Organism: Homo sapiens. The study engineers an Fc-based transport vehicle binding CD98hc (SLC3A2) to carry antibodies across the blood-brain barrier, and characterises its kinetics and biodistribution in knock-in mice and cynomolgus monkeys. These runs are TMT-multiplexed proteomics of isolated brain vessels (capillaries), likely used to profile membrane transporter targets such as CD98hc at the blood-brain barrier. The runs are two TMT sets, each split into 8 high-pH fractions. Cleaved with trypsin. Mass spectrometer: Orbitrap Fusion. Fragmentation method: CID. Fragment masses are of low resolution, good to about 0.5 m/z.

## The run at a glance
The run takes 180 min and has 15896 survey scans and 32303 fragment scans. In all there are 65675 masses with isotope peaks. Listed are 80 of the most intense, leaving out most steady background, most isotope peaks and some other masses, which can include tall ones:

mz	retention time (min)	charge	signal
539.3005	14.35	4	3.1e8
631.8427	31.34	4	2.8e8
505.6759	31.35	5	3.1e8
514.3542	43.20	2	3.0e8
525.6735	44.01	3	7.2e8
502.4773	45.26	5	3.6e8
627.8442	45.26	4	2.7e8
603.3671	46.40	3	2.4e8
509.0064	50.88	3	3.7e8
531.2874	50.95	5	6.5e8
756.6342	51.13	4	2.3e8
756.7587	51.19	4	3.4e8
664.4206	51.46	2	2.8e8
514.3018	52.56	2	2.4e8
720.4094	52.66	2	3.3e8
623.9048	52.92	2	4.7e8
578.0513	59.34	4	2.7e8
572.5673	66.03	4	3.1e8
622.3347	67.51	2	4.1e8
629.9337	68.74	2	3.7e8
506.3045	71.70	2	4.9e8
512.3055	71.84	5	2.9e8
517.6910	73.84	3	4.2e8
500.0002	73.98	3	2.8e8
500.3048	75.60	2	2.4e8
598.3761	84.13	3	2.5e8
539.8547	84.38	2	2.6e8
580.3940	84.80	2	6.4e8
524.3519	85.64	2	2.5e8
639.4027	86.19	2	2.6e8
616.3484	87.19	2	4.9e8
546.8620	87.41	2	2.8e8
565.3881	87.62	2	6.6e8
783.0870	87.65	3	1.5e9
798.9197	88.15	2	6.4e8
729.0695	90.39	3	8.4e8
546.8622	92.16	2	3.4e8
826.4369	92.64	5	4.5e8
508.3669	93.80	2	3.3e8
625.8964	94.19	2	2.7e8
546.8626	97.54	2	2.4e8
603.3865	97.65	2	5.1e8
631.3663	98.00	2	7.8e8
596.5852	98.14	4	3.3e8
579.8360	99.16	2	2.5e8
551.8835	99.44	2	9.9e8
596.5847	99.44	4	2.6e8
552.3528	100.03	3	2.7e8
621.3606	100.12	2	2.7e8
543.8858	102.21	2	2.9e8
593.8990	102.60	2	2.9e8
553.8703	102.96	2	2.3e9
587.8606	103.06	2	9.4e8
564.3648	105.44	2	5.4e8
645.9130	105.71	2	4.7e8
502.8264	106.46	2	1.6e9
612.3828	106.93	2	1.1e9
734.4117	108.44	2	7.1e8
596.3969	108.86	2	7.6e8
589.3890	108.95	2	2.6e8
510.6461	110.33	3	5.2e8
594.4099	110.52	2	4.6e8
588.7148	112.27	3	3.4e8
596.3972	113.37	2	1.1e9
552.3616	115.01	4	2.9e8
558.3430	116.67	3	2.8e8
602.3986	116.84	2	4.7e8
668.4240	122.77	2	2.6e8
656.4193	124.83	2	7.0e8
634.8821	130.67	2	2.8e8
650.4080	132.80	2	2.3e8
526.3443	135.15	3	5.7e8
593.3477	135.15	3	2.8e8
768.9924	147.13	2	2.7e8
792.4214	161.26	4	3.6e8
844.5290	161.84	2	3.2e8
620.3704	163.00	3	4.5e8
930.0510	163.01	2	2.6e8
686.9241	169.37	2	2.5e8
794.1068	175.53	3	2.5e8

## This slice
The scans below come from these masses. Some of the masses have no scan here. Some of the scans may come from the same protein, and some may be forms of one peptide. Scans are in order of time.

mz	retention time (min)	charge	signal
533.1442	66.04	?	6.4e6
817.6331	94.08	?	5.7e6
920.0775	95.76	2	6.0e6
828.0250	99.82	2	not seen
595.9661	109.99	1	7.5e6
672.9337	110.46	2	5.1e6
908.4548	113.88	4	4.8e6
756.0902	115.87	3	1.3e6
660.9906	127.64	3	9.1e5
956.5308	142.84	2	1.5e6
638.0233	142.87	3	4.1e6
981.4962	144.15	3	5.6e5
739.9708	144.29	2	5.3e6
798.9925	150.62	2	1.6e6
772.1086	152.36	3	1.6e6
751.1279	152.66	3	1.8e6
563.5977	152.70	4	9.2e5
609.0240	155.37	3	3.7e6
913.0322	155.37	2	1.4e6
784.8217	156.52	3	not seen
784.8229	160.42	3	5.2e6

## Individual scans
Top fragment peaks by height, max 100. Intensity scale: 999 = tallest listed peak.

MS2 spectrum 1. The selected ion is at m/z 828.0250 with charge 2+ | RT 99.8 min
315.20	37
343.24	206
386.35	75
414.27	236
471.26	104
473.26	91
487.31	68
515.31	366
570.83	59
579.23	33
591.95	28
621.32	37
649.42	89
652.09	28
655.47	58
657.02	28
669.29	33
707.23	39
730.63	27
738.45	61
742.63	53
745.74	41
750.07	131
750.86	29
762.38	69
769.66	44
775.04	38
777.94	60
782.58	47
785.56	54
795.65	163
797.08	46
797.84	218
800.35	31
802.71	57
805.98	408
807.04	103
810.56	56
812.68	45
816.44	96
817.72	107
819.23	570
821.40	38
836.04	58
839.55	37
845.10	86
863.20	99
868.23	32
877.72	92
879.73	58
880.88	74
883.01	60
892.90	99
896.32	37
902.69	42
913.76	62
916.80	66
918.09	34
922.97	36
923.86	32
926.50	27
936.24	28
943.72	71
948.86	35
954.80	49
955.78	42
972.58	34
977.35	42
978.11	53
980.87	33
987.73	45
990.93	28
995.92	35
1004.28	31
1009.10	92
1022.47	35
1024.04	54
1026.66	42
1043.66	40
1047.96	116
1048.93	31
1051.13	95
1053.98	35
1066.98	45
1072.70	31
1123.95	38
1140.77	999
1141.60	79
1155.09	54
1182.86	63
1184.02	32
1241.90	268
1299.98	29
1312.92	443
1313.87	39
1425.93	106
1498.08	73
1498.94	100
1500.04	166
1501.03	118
Possible peptides:
1. [TMT6plex]-LATPGLMIRPK[TMT6plex] (confidence 99%)
Assignments: 315.20 [a1] | 343.24 [b1] | 386.35 [a2] | 414.27 [b2] | 473.26 [y2] | 487.31 [a3] | 515.31 [b3] | 570.83 [y8(2+)] | 742.63 [y4] | 782.58 [b6] | 819.23 [parent-H2O(2+)] | 1043.66 [y7] | 1140.77 [y8] | 1141.60 [y8+i] | 1182.86 [b9] | 1184.02 [b9+i] | 1241.90 [y9] | 1312.92 [y10] | 1313.87 [y10+i]

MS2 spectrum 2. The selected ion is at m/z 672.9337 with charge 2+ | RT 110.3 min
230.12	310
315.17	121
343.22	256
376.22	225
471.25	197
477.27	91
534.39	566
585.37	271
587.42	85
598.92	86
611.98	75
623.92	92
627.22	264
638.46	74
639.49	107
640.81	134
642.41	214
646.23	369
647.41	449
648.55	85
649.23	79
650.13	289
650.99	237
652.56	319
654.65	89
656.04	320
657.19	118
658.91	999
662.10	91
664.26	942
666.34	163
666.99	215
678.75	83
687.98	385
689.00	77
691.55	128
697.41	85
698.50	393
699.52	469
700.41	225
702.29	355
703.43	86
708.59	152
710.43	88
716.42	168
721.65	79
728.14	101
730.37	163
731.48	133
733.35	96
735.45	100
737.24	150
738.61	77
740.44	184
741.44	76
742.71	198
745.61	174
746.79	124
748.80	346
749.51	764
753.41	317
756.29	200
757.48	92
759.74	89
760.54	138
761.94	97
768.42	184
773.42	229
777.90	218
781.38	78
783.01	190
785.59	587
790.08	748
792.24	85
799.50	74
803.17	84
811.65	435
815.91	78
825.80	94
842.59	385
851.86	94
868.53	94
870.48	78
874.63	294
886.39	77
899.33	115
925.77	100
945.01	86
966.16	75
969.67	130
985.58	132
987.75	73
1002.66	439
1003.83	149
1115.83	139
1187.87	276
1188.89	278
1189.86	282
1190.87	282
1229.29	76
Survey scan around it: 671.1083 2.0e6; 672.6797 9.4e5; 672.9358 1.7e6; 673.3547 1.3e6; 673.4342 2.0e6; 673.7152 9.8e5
Possible peptides:
1. [TMT6plex]-IQNLLGTK[TMT6plex] (confidence 99%)
Assignments: 343.22 [b1] | 376.22 [y1] | 471.25 [b2] | 477.27 [y2] | 534.39 [y3] | 585.37 [b3] | 647.41 [y4] | 648.55 [y4+i] | 664.26 [parent-H2O(2+)] | 698.50 [b4] | 760.54 [y5] | 811.65 [b5] | 868.53 [b6] | 874.63 [y6] | 969.67 [b7] | 1002.66 [y7] | 1003.83 [y7+i]

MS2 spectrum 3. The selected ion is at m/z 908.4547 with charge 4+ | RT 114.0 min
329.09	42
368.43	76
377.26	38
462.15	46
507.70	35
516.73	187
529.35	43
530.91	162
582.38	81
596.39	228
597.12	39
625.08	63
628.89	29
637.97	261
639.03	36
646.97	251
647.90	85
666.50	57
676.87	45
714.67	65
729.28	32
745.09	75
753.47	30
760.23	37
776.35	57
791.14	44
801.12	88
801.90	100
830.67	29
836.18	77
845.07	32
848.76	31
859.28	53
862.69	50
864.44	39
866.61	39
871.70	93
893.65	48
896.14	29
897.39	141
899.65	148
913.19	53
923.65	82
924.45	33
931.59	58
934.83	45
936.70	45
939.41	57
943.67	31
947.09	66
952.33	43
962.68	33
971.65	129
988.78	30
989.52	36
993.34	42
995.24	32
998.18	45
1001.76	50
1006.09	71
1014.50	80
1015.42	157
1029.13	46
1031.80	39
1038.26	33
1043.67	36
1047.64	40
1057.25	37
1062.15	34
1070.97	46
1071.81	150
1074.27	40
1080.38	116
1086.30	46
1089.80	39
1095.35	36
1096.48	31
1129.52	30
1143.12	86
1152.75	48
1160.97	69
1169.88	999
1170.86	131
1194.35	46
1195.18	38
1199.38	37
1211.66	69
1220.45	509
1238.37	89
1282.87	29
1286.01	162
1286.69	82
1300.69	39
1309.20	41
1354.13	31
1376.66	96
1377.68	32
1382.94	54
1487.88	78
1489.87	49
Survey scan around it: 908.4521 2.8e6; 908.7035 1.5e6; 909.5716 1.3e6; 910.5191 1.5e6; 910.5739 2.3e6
Possible peptides:
1. [TMT6plex]-VSIHSLGHMTPVLSPQNLLSC[Carbamidomethyl]DTHQQQGC[Carbamidomethyl]R as its M+1 isotope (confidence 75%)
2. [TMT6plex]-VSIHSLGHMTPVLSPQN[Deamidated]LLSC[Carbamidomethyl]DTHQQQGC[Carbamidomethyl]R (confidence 10%)
Assignments (top candidate): 529.35 [b3] | 530.91 [b8(2+)] | 596.39 [b9(2+) or b15(3+)] | 646.97 [b10(2+)] | 666.50 [b4] | 753.47 [b5] | 776.35 [y6] | 801.90 [y13(2+) or b13(2+)] | 866.61 [b6] | 893.65 [b15(2+)] | 923.65 [b7] | 924.45 [b7+i] | 971.65 [y16(2+)] | 1014.50 [y8] | 1071.81 [y18(2+)] | 1080.38 [b27(3+)] | 1129.52 [y9] | 1169.88 [y20(2+)] | 1220.45 [y21(2+)] | 1286.01 [y22(2+)] | 1376.66 [y11] | 1377.68 [y11+i]

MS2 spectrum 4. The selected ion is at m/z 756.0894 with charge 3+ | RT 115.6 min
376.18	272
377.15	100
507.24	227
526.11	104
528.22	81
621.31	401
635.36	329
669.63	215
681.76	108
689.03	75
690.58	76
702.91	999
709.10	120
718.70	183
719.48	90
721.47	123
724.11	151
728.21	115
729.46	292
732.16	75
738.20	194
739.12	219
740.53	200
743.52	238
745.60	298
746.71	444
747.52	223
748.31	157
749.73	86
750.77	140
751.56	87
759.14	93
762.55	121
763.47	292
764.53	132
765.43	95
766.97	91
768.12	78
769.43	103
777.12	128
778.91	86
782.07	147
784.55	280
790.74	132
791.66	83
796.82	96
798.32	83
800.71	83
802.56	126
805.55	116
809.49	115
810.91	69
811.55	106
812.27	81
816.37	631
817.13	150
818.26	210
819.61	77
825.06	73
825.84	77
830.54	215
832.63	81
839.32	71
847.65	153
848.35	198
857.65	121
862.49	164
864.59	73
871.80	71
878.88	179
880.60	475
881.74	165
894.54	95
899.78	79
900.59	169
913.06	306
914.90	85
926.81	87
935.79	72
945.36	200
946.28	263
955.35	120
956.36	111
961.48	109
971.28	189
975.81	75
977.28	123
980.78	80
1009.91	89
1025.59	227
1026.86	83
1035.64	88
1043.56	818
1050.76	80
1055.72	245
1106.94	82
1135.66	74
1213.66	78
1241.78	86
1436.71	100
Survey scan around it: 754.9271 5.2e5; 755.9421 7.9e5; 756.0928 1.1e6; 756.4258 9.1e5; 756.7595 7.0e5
Possible peptides:
1. [TMT6plex]-RPTFVPQWYVQQMK[TMT6plex] (confidence 99%)
Assignments: 376.18 [y1] | 377.15 [y1+i] | 507.24 [y2] | 621.31 [b8(2+)] | 635.36 [y3] | 702.91 [b9(2+)] | 763.47 [y4] | 764.53 [y4+i] | 802.56 [a5] | 816.37 [b11(2+)] | 830.54 [b5] | 862.49 [y5] | 880.60 [b12(2+)] | 946.28 [b13(2+)] | 1025.59 [y6] | 1055.72 [b7] | 1241.78 [b8] | 1436.71 [y9]

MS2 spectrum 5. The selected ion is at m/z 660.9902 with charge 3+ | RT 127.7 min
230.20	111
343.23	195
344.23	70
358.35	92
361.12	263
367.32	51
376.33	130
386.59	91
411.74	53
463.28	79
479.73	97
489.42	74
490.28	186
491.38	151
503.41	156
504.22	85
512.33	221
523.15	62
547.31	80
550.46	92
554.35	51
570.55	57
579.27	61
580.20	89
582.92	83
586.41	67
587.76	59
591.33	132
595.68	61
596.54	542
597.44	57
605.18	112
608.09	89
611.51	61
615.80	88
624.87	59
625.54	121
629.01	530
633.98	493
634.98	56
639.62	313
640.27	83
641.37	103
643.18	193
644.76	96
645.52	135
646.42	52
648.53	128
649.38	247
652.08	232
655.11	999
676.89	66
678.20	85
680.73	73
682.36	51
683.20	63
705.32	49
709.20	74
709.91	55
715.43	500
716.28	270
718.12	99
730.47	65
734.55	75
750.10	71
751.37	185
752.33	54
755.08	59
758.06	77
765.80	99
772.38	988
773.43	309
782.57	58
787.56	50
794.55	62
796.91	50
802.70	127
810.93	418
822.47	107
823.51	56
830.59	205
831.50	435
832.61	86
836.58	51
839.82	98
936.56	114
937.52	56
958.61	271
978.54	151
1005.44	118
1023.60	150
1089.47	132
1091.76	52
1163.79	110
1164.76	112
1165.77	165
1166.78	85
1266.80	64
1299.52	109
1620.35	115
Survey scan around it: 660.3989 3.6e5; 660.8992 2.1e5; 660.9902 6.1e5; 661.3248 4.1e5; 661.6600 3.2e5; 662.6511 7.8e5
Possible peptides:
1. [TMT6plex]-YWTAANSWGPAWGER (confidence 99%)
Assignments: 343.23 [y3-H2O] | 358.35 [y6(2+)] | 361.12 [y3] | 386.59 [y7(2+)] | 479.73 [y8(2+)] | 503.41 [b7-H2O(2+)] | 512.33 [b7(2+)] | 523.15 [y9(2+)] | 547.31 [y4] | 579.27 [b2] | 580.20 [y10(2+)] | 596.54 [b8-H2O(2+)] | 605.18 [b8(2+)] | 615.80 [y11(2+)] | 624.87 [b9-H2O(2+)] | 633.98 [b9(2+)] | 655.11 [parent-H2O(3+)] | 682.36 [b10(2+)] | 715.43 [y6] | 716.28 [y6+i] | 718.12 [b11(2+)] | 751.37 [b4] | 752.33 [b4+i] | 772.38 [y7] | 773.43 [y7+i] | 810.93 [b12(2+)] | 822.47 [b5] | 823.51 [b5+i] | 830.59 [b13-H2O(2+)] | 839.82 [b13(2+)] | 936.56 [b6] | 937.52 [b6+i] | 958.61 [y8] | 1005.44 [b7-H2O] | 1023.60 [b7] | 1266.80 [b9]

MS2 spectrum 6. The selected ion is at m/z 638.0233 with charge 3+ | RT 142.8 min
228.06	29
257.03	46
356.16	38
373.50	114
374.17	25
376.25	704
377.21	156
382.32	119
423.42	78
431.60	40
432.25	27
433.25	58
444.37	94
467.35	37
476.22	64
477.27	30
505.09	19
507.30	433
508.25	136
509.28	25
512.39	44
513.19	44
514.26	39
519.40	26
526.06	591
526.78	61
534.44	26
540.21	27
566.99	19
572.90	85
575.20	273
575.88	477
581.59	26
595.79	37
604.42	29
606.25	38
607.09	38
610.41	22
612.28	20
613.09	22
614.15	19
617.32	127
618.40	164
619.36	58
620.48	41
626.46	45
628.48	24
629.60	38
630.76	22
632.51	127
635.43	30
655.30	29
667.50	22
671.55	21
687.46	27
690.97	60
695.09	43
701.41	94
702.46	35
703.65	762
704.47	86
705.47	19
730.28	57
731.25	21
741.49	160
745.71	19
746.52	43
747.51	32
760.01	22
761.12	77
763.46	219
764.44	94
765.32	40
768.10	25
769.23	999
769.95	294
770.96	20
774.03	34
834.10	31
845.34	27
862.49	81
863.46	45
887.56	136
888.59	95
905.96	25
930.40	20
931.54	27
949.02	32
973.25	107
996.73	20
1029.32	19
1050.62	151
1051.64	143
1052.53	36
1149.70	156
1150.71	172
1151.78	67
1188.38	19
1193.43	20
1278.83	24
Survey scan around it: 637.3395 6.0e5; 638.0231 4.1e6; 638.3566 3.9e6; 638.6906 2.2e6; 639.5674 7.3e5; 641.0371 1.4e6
Against scan 4, the neutral mass is about 354.20 Da lighter. Recurring here: scan 4's y1, y2, y3, y4 and y5. Moved by the same mass, divided by the ion's charge: scan 4's b5 to 476.22 (b2 here), b7 to 701.41 (b4 here), b8 to 887.56 (b5 here), b8(2+) to 444.37 (b5(2+) here), b9(2+) to 526.06 (b6(2+) here).
Possible peptides:
1. [TMT6plex]-FVPQWYVQQMK[TMT6plex] (confidence 99%)
Assignments: 376.25 [y1] | 382.32 [y4(2+)] | 444.37 [b5(2+)] | 476.22 [b2] | 507.30 [y2] | 508.25 [y2+i] | 526.06 [b6(2+)] | 575.20 [b7(2+)] | 617.32 [y3-H2O] | 618.40 [y3-NH3] | 619.36 [y3-NH3+i] | 635.43 [y3] | 701.41 [b4] | 702.46 [b4+i] | 703.65 [b9(2+)] | 763.46 [y4] | 764.44 [y4+i] | 769.23 [b10(2+)] | 862.49 [y5] | 863.46 [y5+i] | 887.56 [b5] | 888.59 [b5+i] | 1050.62 [b6] | 1149.70 [b7]

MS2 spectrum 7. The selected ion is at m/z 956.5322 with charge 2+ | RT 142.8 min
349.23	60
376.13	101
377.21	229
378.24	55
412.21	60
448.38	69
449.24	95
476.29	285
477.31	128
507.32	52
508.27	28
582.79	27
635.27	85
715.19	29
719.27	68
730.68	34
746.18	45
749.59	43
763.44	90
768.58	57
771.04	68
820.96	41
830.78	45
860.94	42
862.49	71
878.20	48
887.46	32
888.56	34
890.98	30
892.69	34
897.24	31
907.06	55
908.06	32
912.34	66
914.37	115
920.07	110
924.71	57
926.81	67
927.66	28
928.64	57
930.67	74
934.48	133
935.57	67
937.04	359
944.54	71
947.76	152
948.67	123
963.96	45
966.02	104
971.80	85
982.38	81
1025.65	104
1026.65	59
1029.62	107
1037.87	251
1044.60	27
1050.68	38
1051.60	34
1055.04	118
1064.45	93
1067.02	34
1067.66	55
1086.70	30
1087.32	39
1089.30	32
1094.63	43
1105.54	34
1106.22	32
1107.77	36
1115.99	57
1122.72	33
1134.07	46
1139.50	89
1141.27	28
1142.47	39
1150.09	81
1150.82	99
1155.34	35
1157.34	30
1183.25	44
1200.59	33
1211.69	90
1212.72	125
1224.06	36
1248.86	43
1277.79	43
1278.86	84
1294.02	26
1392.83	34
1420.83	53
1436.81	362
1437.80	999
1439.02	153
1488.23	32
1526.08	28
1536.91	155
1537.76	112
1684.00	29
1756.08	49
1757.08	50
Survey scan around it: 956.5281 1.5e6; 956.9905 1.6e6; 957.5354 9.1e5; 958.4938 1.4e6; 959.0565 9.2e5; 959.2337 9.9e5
The same neutral mass as scan 6, in a different charge state and at about the same time. Shared peaks include that scan's b2, b5, b6, y1, y2, y3, y4 and y5.
Possible peptides:
1. [TMT6plex]-FVPQWYVQQMK[TMT6plex] (confidence 99%)
Assignments: 349.23 [a1] | 376.13 [y1] | 377.21 [b1] | 378.24 [b1+i] | 448.38 [a2] | 476.29 [b2] | 507.32 [y2] | 635.27 [y3] | 763.44 [y4] | 862.49 [y5] | 887.46 [b5] | 947.76 [parent-H2O(2+)] | 1025.65 [y6] | 1026.65 [y6+i] | 1050.68 [b6] | 1211.69 [y7] | 1277.79 [b8] | 1436.81 [y9] | 1536.91 [b10] | 1537.76 [b10+i]

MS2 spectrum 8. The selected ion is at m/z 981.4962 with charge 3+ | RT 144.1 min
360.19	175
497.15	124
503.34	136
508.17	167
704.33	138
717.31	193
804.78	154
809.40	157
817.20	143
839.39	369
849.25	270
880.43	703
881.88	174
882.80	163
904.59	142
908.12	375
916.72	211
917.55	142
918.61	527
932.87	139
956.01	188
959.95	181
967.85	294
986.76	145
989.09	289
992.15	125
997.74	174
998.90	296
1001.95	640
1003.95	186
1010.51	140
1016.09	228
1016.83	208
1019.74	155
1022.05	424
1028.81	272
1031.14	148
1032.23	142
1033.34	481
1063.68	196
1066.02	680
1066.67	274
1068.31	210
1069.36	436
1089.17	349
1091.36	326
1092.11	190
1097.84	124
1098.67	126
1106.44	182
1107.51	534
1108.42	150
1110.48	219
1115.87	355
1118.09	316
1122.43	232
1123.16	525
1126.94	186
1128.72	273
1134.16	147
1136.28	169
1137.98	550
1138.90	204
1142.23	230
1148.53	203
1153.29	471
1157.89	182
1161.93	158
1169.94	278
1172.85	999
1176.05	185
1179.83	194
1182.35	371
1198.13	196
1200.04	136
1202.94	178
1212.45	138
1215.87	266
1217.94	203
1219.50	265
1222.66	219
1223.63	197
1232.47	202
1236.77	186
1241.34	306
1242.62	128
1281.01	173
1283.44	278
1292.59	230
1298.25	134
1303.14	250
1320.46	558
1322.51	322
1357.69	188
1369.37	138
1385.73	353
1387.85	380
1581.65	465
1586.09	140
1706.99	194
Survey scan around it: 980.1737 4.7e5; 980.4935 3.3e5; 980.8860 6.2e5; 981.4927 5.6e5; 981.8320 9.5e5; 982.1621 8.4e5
Possible peptides:
1. [TMT6plex]-LYLQGNPLSC[Carbamidomethyl]C[Carbamidomethyl]GNGWLAAQLHQGR (confidence 99%)
Assignments: 360.19 [y3] | 497.15 [y4] | 704.33 [y13(2+)] | 809.40 [y7] | 880.43 [y8] | 908.12 [y16(2+)] | 918.61 [b6] | 1098.67 [y20(2+)] | 1128.72 [b8] | 1179.83 [y10] | 1215.87 [b9] | 1219.50 [y22(2+) or y11-NH3] | 1236.77 [y11] | 1357.69 [b10-H2O] | 1706.99 [b13]

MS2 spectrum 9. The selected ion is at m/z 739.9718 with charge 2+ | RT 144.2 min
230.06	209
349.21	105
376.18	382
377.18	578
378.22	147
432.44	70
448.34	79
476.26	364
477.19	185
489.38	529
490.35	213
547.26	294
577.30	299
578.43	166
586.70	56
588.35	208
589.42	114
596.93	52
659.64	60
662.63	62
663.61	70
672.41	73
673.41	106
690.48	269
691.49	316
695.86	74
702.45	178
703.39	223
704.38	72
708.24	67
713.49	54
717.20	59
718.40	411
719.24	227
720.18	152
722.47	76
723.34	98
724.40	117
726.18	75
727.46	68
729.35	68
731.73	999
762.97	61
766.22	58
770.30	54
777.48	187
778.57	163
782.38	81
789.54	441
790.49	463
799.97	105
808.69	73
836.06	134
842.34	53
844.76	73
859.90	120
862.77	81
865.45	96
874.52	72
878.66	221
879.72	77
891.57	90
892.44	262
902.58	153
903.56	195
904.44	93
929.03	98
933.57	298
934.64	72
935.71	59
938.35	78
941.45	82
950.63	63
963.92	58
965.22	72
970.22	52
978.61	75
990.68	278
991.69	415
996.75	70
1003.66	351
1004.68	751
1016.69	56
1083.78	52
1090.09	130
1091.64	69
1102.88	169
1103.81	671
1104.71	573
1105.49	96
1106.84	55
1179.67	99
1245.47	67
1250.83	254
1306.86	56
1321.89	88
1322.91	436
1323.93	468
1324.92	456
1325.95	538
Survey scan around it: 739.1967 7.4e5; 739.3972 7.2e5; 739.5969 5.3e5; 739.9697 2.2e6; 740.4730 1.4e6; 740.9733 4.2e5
Possible peptides:
1. [TMT6plex]-FVTLSNVLK[TMT6plex] (confidence 99%)
Assignments: 349.21 [a1] | 376.18 [y1] | 377.18 [b1] | 378.22 [b1+i] | 448.34 [a2] | 476.26 [b2] | 489.38 [y2] | 490.35 [y2+i] | 577.30 [b3] | 588.35 [y3] | 672.41 [b4-H2O] | 690.48 [b4] | 702.45 [y4] | 777.48 [b5] | 789.54 [y5] | 874.52 [b6-NH3] | 891.57 [b6] | 902.58 [y6] | 990.68 [b7] | 1003.66 [y7] | 1102.88 [y8] | 1103.81 [b8] | 1104.71 [b8+i]

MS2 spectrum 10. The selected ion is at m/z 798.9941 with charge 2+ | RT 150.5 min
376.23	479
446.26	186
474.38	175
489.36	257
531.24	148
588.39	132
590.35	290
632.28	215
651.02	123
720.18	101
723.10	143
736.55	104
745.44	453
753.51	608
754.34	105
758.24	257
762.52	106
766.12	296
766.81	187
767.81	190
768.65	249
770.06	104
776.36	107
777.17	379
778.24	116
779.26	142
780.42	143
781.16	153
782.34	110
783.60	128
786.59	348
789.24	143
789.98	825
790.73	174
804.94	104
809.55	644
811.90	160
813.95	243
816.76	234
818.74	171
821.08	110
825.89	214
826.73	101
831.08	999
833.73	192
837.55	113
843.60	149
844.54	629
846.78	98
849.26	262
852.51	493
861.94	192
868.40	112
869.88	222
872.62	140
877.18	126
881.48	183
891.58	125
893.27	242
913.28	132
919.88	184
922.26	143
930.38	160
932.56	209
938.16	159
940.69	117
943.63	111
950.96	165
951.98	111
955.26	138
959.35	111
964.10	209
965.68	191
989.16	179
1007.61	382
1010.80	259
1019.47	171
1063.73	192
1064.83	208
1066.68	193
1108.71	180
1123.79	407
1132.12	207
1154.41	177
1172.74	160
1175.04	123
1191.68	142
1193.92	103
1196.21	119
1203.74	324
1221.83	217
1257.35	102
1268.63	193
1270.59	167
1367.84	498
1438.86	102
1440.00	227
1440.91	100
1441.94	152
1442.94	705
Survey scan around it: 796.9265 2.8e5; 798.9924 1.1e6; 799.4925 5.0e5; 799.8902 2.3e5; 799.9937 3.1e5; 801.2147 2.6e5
Possible peptides:
1. [TMT6plex]-PFGTLVYTIK[TMT6plex] (confidence 99%)
Assignments: 376.23 [y1] | 446.26 [a2] | 474.38 [b2] | 489.36 [y2] | 531.24 [b3] | 590.35 [y3] | 632.28 [b4] | 745.44 [b5] | 753.51 [y4] | 754.34 [y4+i] | 789.98 [parent-H2O(2+)] | 844.54 [b6] | 852.51 [y5] | 965.68 [y6] | 1007.61 [b7] | 1066.68 [y7] | 1108.71 [b8] | 1123.79 [y8] | 1203.74 [b9-H2O]

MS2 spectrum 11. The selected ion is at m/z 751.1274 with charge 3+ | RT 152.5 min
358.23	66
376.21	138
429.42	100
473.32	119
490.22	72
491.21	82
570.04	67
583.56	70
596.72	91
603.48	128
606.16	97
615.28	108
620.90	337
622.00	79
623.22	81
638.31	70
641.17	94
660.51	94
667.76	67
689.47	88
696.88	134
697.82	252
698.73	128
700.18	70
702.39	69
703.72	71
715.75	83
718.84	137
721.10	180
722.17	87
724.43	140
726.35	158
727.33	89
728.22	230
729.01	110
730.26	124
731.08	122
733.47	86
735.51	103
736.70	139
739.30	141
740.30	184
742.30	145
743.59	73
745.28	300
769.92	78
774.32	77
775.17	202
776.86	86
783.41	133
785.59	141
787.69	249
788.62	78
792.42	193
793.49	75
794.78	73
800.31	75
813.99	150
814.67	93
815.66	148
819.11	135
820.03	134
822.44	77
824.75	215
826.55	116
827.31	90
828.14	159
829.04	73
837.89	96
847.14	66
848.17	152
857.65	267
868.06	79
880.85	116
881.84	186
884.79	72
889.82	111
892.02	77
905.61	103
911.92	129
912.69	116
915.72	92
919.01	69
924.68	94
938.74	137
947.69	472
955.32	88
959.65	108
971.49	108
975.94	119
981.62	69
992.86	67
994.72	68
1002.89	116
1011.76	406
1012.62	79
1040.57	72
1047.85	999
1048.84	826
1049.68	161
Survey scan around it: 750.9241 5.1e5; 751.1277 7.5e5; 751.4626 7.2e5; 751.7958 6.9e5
Possible peptides:
1. [TMT6plex]-QAWLENIRPVLVINK[TMT6plex] (confidence 99%)
Assignments: 358.23 [b1] | 376.21 [y1] | 429.42 [b2] | 603.48 [y3] | 615.28 [b3] | 620.90 [b8(2+)] | 641.17 [y9(2+)] | 745.28 [parent-H2O(3+)] | 815.66 [y5] | 819.11 [y12(2+)] | 857.65 [b5] | 881.84 [b13(2+)] | 938.74 [b14(2+) or y14-H2O(2+)] | 947.69 [y14(2+)] | 971.49 [b6] | 1011.76 [y7] | 1012.62 [y7+i]

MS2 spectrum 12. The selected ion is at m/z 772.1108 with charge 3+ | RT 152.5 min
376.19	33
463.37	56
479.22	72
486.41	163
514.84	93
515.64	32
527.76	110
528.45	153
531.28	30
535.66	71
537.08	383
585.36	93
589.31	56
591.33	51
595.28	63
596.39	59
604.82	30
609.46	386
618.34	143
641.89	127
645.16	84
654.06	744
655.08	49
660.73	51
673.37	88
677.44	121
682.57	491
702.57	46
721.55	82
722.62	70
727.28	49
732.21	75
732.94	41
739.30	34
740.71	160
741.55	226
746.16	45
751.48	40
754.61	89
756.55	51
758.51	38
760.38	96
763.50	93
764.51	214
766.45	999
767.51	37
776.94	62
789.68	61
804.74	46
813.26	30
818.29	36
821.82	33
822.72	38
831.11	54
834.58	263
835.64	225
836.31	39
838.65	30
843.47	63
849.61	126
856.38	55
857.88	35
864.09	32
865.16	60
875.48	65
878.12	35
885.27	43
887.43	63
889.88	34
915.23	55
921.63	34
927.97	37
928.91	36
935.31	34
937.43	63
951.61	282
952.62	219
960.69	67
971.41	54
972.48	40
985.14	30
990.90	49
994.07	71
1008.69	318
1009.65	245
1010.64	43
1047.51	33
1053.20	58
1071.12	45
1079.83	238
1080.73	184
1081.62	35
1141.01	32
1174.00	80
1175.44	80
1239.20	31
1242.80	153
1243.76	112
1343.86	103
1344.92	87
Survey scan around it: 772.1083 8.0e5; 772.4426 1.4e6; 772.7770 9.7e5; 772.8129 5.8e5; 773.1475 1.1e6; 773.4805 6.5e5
Possible peptides:
1. [TMT6plex]-YGASLLHTYAGPSLLVLGPR (confidence 99%)
Assignments: 486.41 [b7(2+)] | 537.08 [b8(2+)] | 618.34 [b9(2+)] | 645.16 [b10-H2O(2+)] | 654.06 [b10(2+)] | 673.37 [b11-H2O(2+)] | 682.57 [b11(2+)] | 721.55 [b5] | 766.45 [parent-H2O(3+)] | 831.11 [b14(2+)] | 834.58 [b6] | 951.61 [y9] | 952.62 [y9+i] | 1008.69 [y10] | 1009.65 [y10+i] | 1079.83 [y11] | 1080.73 [y11+i] | 1242.80 [y12] | 1243.76 [y12+i] | 1343.86 [y13] | 1344.92 [y13+i]

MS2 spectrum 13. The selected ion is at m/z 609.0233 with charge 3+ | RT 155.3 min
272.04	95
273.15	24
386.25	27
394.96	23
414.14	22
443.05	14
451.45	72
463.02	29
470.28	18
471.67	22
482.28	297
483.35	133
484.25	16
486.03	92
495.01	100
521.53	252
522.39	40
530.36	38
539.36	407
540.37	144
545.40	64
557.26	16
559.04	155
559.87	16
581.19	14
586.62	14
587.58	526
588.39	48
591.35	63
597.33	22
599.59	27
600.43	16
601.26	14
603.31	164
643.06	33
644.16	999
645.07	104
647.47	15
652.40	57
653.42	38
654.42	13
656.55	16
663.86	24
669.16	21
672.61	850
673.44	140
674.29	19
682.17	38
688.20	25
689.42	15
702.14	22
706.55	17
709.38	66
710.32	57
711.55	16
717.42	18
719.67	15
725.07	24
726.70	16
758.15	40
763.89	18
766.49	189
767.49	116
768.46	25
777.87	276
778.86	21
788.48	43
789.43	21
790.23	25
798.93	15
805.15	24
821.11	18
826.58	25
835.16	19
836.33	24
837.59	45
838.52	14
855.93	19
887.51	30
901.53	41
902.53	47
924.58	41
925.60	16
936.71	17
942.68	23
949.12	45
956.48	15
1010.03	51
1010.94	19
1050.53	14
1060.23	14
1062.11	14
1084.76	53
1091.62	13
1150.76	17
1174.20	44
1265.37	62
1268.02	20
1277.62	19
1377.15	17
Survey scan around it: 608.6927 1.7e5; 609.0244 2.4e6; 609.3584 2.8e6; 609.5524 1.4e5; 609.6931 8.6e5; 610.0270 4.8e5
Possible peptides:
1. [TMT6plex]-LAMATALSAGGLGPLPR (confidence 99%)
Assignments: 272.04 [y2] | 386.25 [a2] | 414.14 [b2] | 482.28 [y4] | 486.03 [b8-H2O(2+)] | 495.01 [b8(2+)] | 521.53 [b9-H2O(2+)] | 530.36 [b9(2+)] | 539.36 [y5] | 540.37 [y5+i] | 545.40 [b3] | 559.04 [b10(2+)] | 587.58 [b11(2+)] | 603.31 [parent-H2O(3+)] | 644.16 [b12(2+)] | 652.40 [y6] | 672.61 [b13(2+)] | 709.38 [y7] | 766.49 [y8] | 767.49 [y8+i] | 777.87 [b15(2+)] | 788.48 [b6] | 789.43 [b6+i] | 837.59 [y9] | 838.52 [y9+i] | 901.53 [b7] | 924.58 [y10] | 925.60 [y10+i]

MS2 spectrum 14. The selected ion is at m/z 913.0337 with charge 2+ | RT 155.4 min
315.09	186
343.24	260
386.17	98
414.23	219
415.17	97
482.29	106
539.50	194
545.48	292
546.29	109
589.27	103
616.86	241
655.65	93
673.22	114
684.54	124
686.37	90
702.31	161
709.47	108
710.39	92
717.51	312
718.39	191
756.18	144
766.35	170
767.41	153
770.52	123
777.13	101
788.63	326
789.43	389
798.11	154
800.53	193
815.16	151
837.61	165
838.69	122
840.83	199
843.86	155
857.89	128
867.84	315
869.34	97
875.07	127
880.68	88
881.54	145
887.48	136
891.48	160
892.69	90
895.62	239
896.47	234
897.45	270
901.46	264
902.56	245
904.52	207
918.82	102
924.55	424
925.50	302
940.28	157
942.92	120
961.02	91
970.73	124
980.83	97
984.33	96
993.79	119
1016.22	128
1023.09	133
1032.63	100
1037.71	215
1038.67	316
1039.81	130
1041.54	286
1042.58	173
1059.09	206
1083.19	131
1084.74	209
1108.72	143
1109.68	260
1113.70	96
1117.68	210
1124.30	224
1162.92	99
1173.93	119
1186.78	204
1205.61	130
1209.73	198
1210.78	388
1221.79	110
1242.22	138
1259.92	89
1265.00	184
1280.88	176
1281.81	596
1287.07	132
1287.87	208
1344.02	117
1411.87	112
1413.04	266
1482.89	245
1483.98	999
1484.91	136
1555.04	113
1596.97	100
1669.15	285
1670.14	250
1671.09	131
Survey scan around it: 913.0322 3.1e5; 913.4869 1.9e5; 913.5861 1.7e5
The same neutral mass as scan 13, at another charge and at about the same time. Recurring here: that scan's b6, b7, y4, y5, y7, y8, y9 and y10.
Possible peptides:
1. [TMT6plex]-LAMATALSAGGLGPLPR (confidence 99%)
Assignments: 343.24 [b1] | 414.23 [b2] | 482.29 [y4] | 539.50 [y5] | 545.48 [b3] | 546.29 [b3+i] | 709.47 [y7] | 717.51 [b5] | 718.39 [b5+i] | 766.35 [y8] | 770.52 [b6-H2O] | 788.63 [b6] | 837.61 [y9] | 901.46 [b7] | 924.55 [y10] | 925.50 [y10+i] | 970.73 [b8-H2O] | 1037.71 [y11] | 1108.72 [y12] | 1209.73 [y13] | 1280.88 [y14] | 1344.02 [b13] | 1411.87 [y15] | 1482.89 [y16]

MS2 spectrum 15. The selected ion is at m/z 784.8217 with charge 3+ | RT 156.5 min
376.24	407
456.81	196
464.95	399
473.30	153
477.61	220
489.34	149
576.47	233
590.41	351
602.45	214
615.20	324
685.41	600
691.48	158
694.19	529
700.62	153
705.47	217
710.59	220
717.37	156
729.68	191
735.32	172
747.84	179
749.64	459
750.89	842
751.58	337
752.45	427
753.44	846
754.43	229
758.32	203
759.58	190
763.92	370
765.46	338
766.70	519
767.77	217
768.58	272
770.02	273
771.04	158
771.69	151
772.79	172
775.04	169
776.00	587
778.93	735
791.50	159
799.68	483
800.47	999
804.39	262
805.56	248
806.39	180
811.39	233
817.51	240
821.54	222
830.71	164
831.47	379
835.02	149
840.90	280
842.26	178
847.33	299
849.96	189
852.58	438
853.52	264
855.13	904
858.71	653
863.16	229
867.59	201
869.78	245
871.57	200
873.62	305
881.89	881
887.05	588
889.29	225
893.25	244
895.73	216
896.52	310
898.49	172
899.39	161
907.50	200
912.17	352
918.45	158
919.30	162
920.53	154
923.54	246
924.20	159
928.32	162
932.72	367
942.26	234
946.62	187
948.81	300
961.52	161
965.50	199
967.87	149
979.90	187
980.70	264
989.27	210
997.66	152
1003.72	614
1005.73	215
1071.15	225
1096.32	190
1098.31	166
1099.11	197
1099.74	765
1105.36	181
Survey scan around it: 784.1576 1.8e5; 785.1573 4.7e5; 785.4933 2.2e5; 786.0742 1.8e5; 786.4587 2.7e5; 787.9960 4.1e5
Relative to scan 10, the neutral mass is about 755.47 Da heavier. Shared peaks include scan 10's y1, y2, y3, y4 and y5.
Possible peptides:
1. [TMT6plex]-LVK[TMT6plex]EGPFGTLVYTIK[TMT6plex] (confidence 99%)
Assignments: 376.24 [y1] | 464.95 [b4(2+)] | 489.34 [y2] | 590.41 [y3] | 750.89 [b10(2+)] | 753.44 [y4] | 754.43 [y4+i] | 778.93 [parent-H2O(3+)] | 799.68 [b3] | 800.47 [b11(2+)] | 852.58 [y5] | 853.52 [y5+i] | 881.89 [b12(2+)] | 932.72 [b13(2+)] | 989.27 [b14(2+)] | 1005.73 [y14(2+)]

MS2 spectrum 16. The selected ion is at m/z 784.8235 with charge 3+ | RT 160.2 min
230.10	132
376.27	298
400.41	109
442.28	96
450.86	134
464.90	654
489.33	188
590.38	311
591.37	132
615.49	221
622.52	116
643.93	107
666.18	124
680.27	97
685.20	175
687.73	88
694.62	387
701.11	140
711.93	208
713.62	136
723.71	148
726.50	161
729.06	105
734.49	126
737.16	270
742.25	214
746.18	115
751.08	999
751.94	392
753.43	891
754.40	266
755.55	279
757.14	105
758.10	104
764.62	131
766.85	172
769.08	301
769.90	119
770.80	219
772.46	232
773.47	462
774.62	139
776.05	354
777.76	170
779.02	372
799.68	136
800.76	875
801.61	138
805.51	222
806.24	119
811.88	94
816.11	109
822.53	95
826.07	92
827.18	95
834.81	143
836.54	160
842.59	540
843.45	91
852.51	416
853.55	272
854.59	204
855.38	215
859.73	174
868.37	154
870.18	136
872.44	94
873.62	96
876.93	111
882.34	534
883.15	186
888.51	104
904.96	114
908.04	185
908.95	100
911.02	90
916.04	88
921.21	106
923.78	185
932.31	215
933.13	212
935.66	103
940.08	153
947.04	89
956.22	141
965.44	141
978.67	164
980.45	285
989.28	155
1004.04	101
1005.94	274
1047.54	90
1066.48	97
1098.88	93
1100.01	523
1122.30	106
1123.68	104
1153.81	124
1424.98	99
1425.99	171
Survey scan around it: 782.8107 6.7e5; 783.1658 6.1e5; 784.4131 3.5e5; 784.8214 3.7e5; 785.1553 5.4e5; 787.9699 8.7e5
Same precursor as scan 15, but 4 min later. The peaks in common include scan 15's b12(2+), b14(2+), y1, y2, y3, y4, y5 and y14(2+).
Possible peptides:
1. [TMT6plex]-LVK[TMT6plex]EGPFGTLVYTIK[TMT6plex] (confidence 99%)
Assignments: 376.27 [y1] | 400.41 [b3(2+)] | 442.28 [b2] | 464.90 [b4(2+)] | 489.33 [y2] | 590.38 [y3] | 591.37 [y3+i] | 615.49 [b7(2+)] | 643.93 [b8(2+)] | 694.62 [b9(2+)] | 751.08 [b10(2+)] | 753.43 [y4] | 754.40 [y4+i] | 777.76 [y12(2+)] | 779.02 [parent-H2O(3+)] | 799.68 [b3] | 800.76 [b11(2+)] | 852.51 [y5] | 853.55 [y5+i] | 882.34 [b12(2+)] | 956.22 [y13(2+)] | 965.44 [y6] | 989.28 [b14(2+)] | 1005.94 [y14(2+)] | 1123.68 [y8] | 1424.98 [y11]

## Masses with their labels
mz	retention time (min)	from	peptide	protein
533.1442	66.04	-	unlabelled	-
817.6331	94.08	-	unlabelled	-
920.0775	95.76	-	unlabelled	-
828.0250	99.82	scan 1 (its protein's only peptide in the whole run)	[TMT6plex]-LATPGLMIRPK[TMT6plex]	ATP1B2 (rests on one peptide)
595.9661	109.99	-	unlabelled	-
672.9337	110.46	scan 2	[TMT6plex]-IQNLLGTK[TMT6plex]	SYNE1
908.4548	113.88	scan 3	[TMT6plex]-VSIHSLGHMTPVLSPQNLLSC[Carbamidomethyl]DTHQQQGC[Carbamidomethyl]R as its M+1 isotope (modification uncertain)	TINAGL1
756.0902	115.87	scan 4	[TMT6plex]-RPTFVPQWYVQQMK[TMT6plex]	ZC3HAV1
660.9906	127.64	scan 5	[TMT6plex]-YWTAANSWGPAWGER	TINAGL1
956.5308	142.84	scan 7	[TMT6plex]-FVPQWYVQQMK[TMT6plex]	ZC3HAV1
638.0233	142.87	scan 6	[TMT6plex]-FVPQWYVQQMK[TMT6plex]	ZC3HAV1
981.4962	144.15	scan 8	[TMT6plex]-LYLQGNPLSC[Carbamidomethyl]C[Carbamidomethyl]GNGWLAAQLHQGR	LRRC32
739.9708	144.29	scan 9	[TMT6plex]-FVTLSNVLK[TMT6plex]	SYNE1
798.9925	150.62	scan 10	[TMT6plex]-PFGTLVYTIK[TMT6plex]	TIMP3
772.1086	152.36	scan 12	[TMT6plex]-YGASLLHTYAGPSLLVLGPR	MYO18A
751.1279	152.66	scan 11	[TMT6plex]-QAWLENIRPVLVINK[TMT6plex]	EFL1
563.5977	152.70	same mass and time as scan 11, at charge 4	[TMT6plex]-QAWLENIRPVLVINK[TMT6plex]	EFL1
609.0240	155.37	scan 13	[TMT6plex]-LAMATALSAGGLGPLPR	LRRC32
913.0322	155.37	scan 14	[TMT6plex]-LAMATALSAGGLGPLPR	LRRC32
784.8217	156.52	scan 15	[TMT6plex]-LVK[TMT6plex]EGPFGTLVYTIK[TMT6plex]	TIMP3
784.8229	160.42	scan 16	[TMT6plex]-LVK[TMT6plex]EGPFGTLVYTIK[TMT6plex]	TIMP3

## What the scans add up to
- Scans 2 and 9: 2 peptides of Nesprin-1 (SYNE1, Q8NF91). These scans cover residues 882-890 and 1962-1969 of its 8797 residues.
- Scans 3 and 5: 2 peptides of Tubulointerstitial nephritis antigen-like (TINAGL1, Q9GZM7). These scans cover residues 242-271 and 420-434 of its 467 residues.
- Scans 4, 6 and 7: 2 peptides of Zinc finger CCCH-type antiviral protein 1 (ZC3HAV1, Q7Z2W4). These scans cover residues 682-695 of its 902 residues.
- Scans 8, 13 and 14: 2 peptides of Transforming growth factor beta activator LRRC32 (LRRC32, Q14392). These scans cover residues 109-125 and 566-589 of its 662 residues.
- Scans 10, 15 and 16: 2 peptides of Metalloproteinase inhibitor 3 (TIMP3, P35625). These scans cover residues 51-65 of its 211 residues.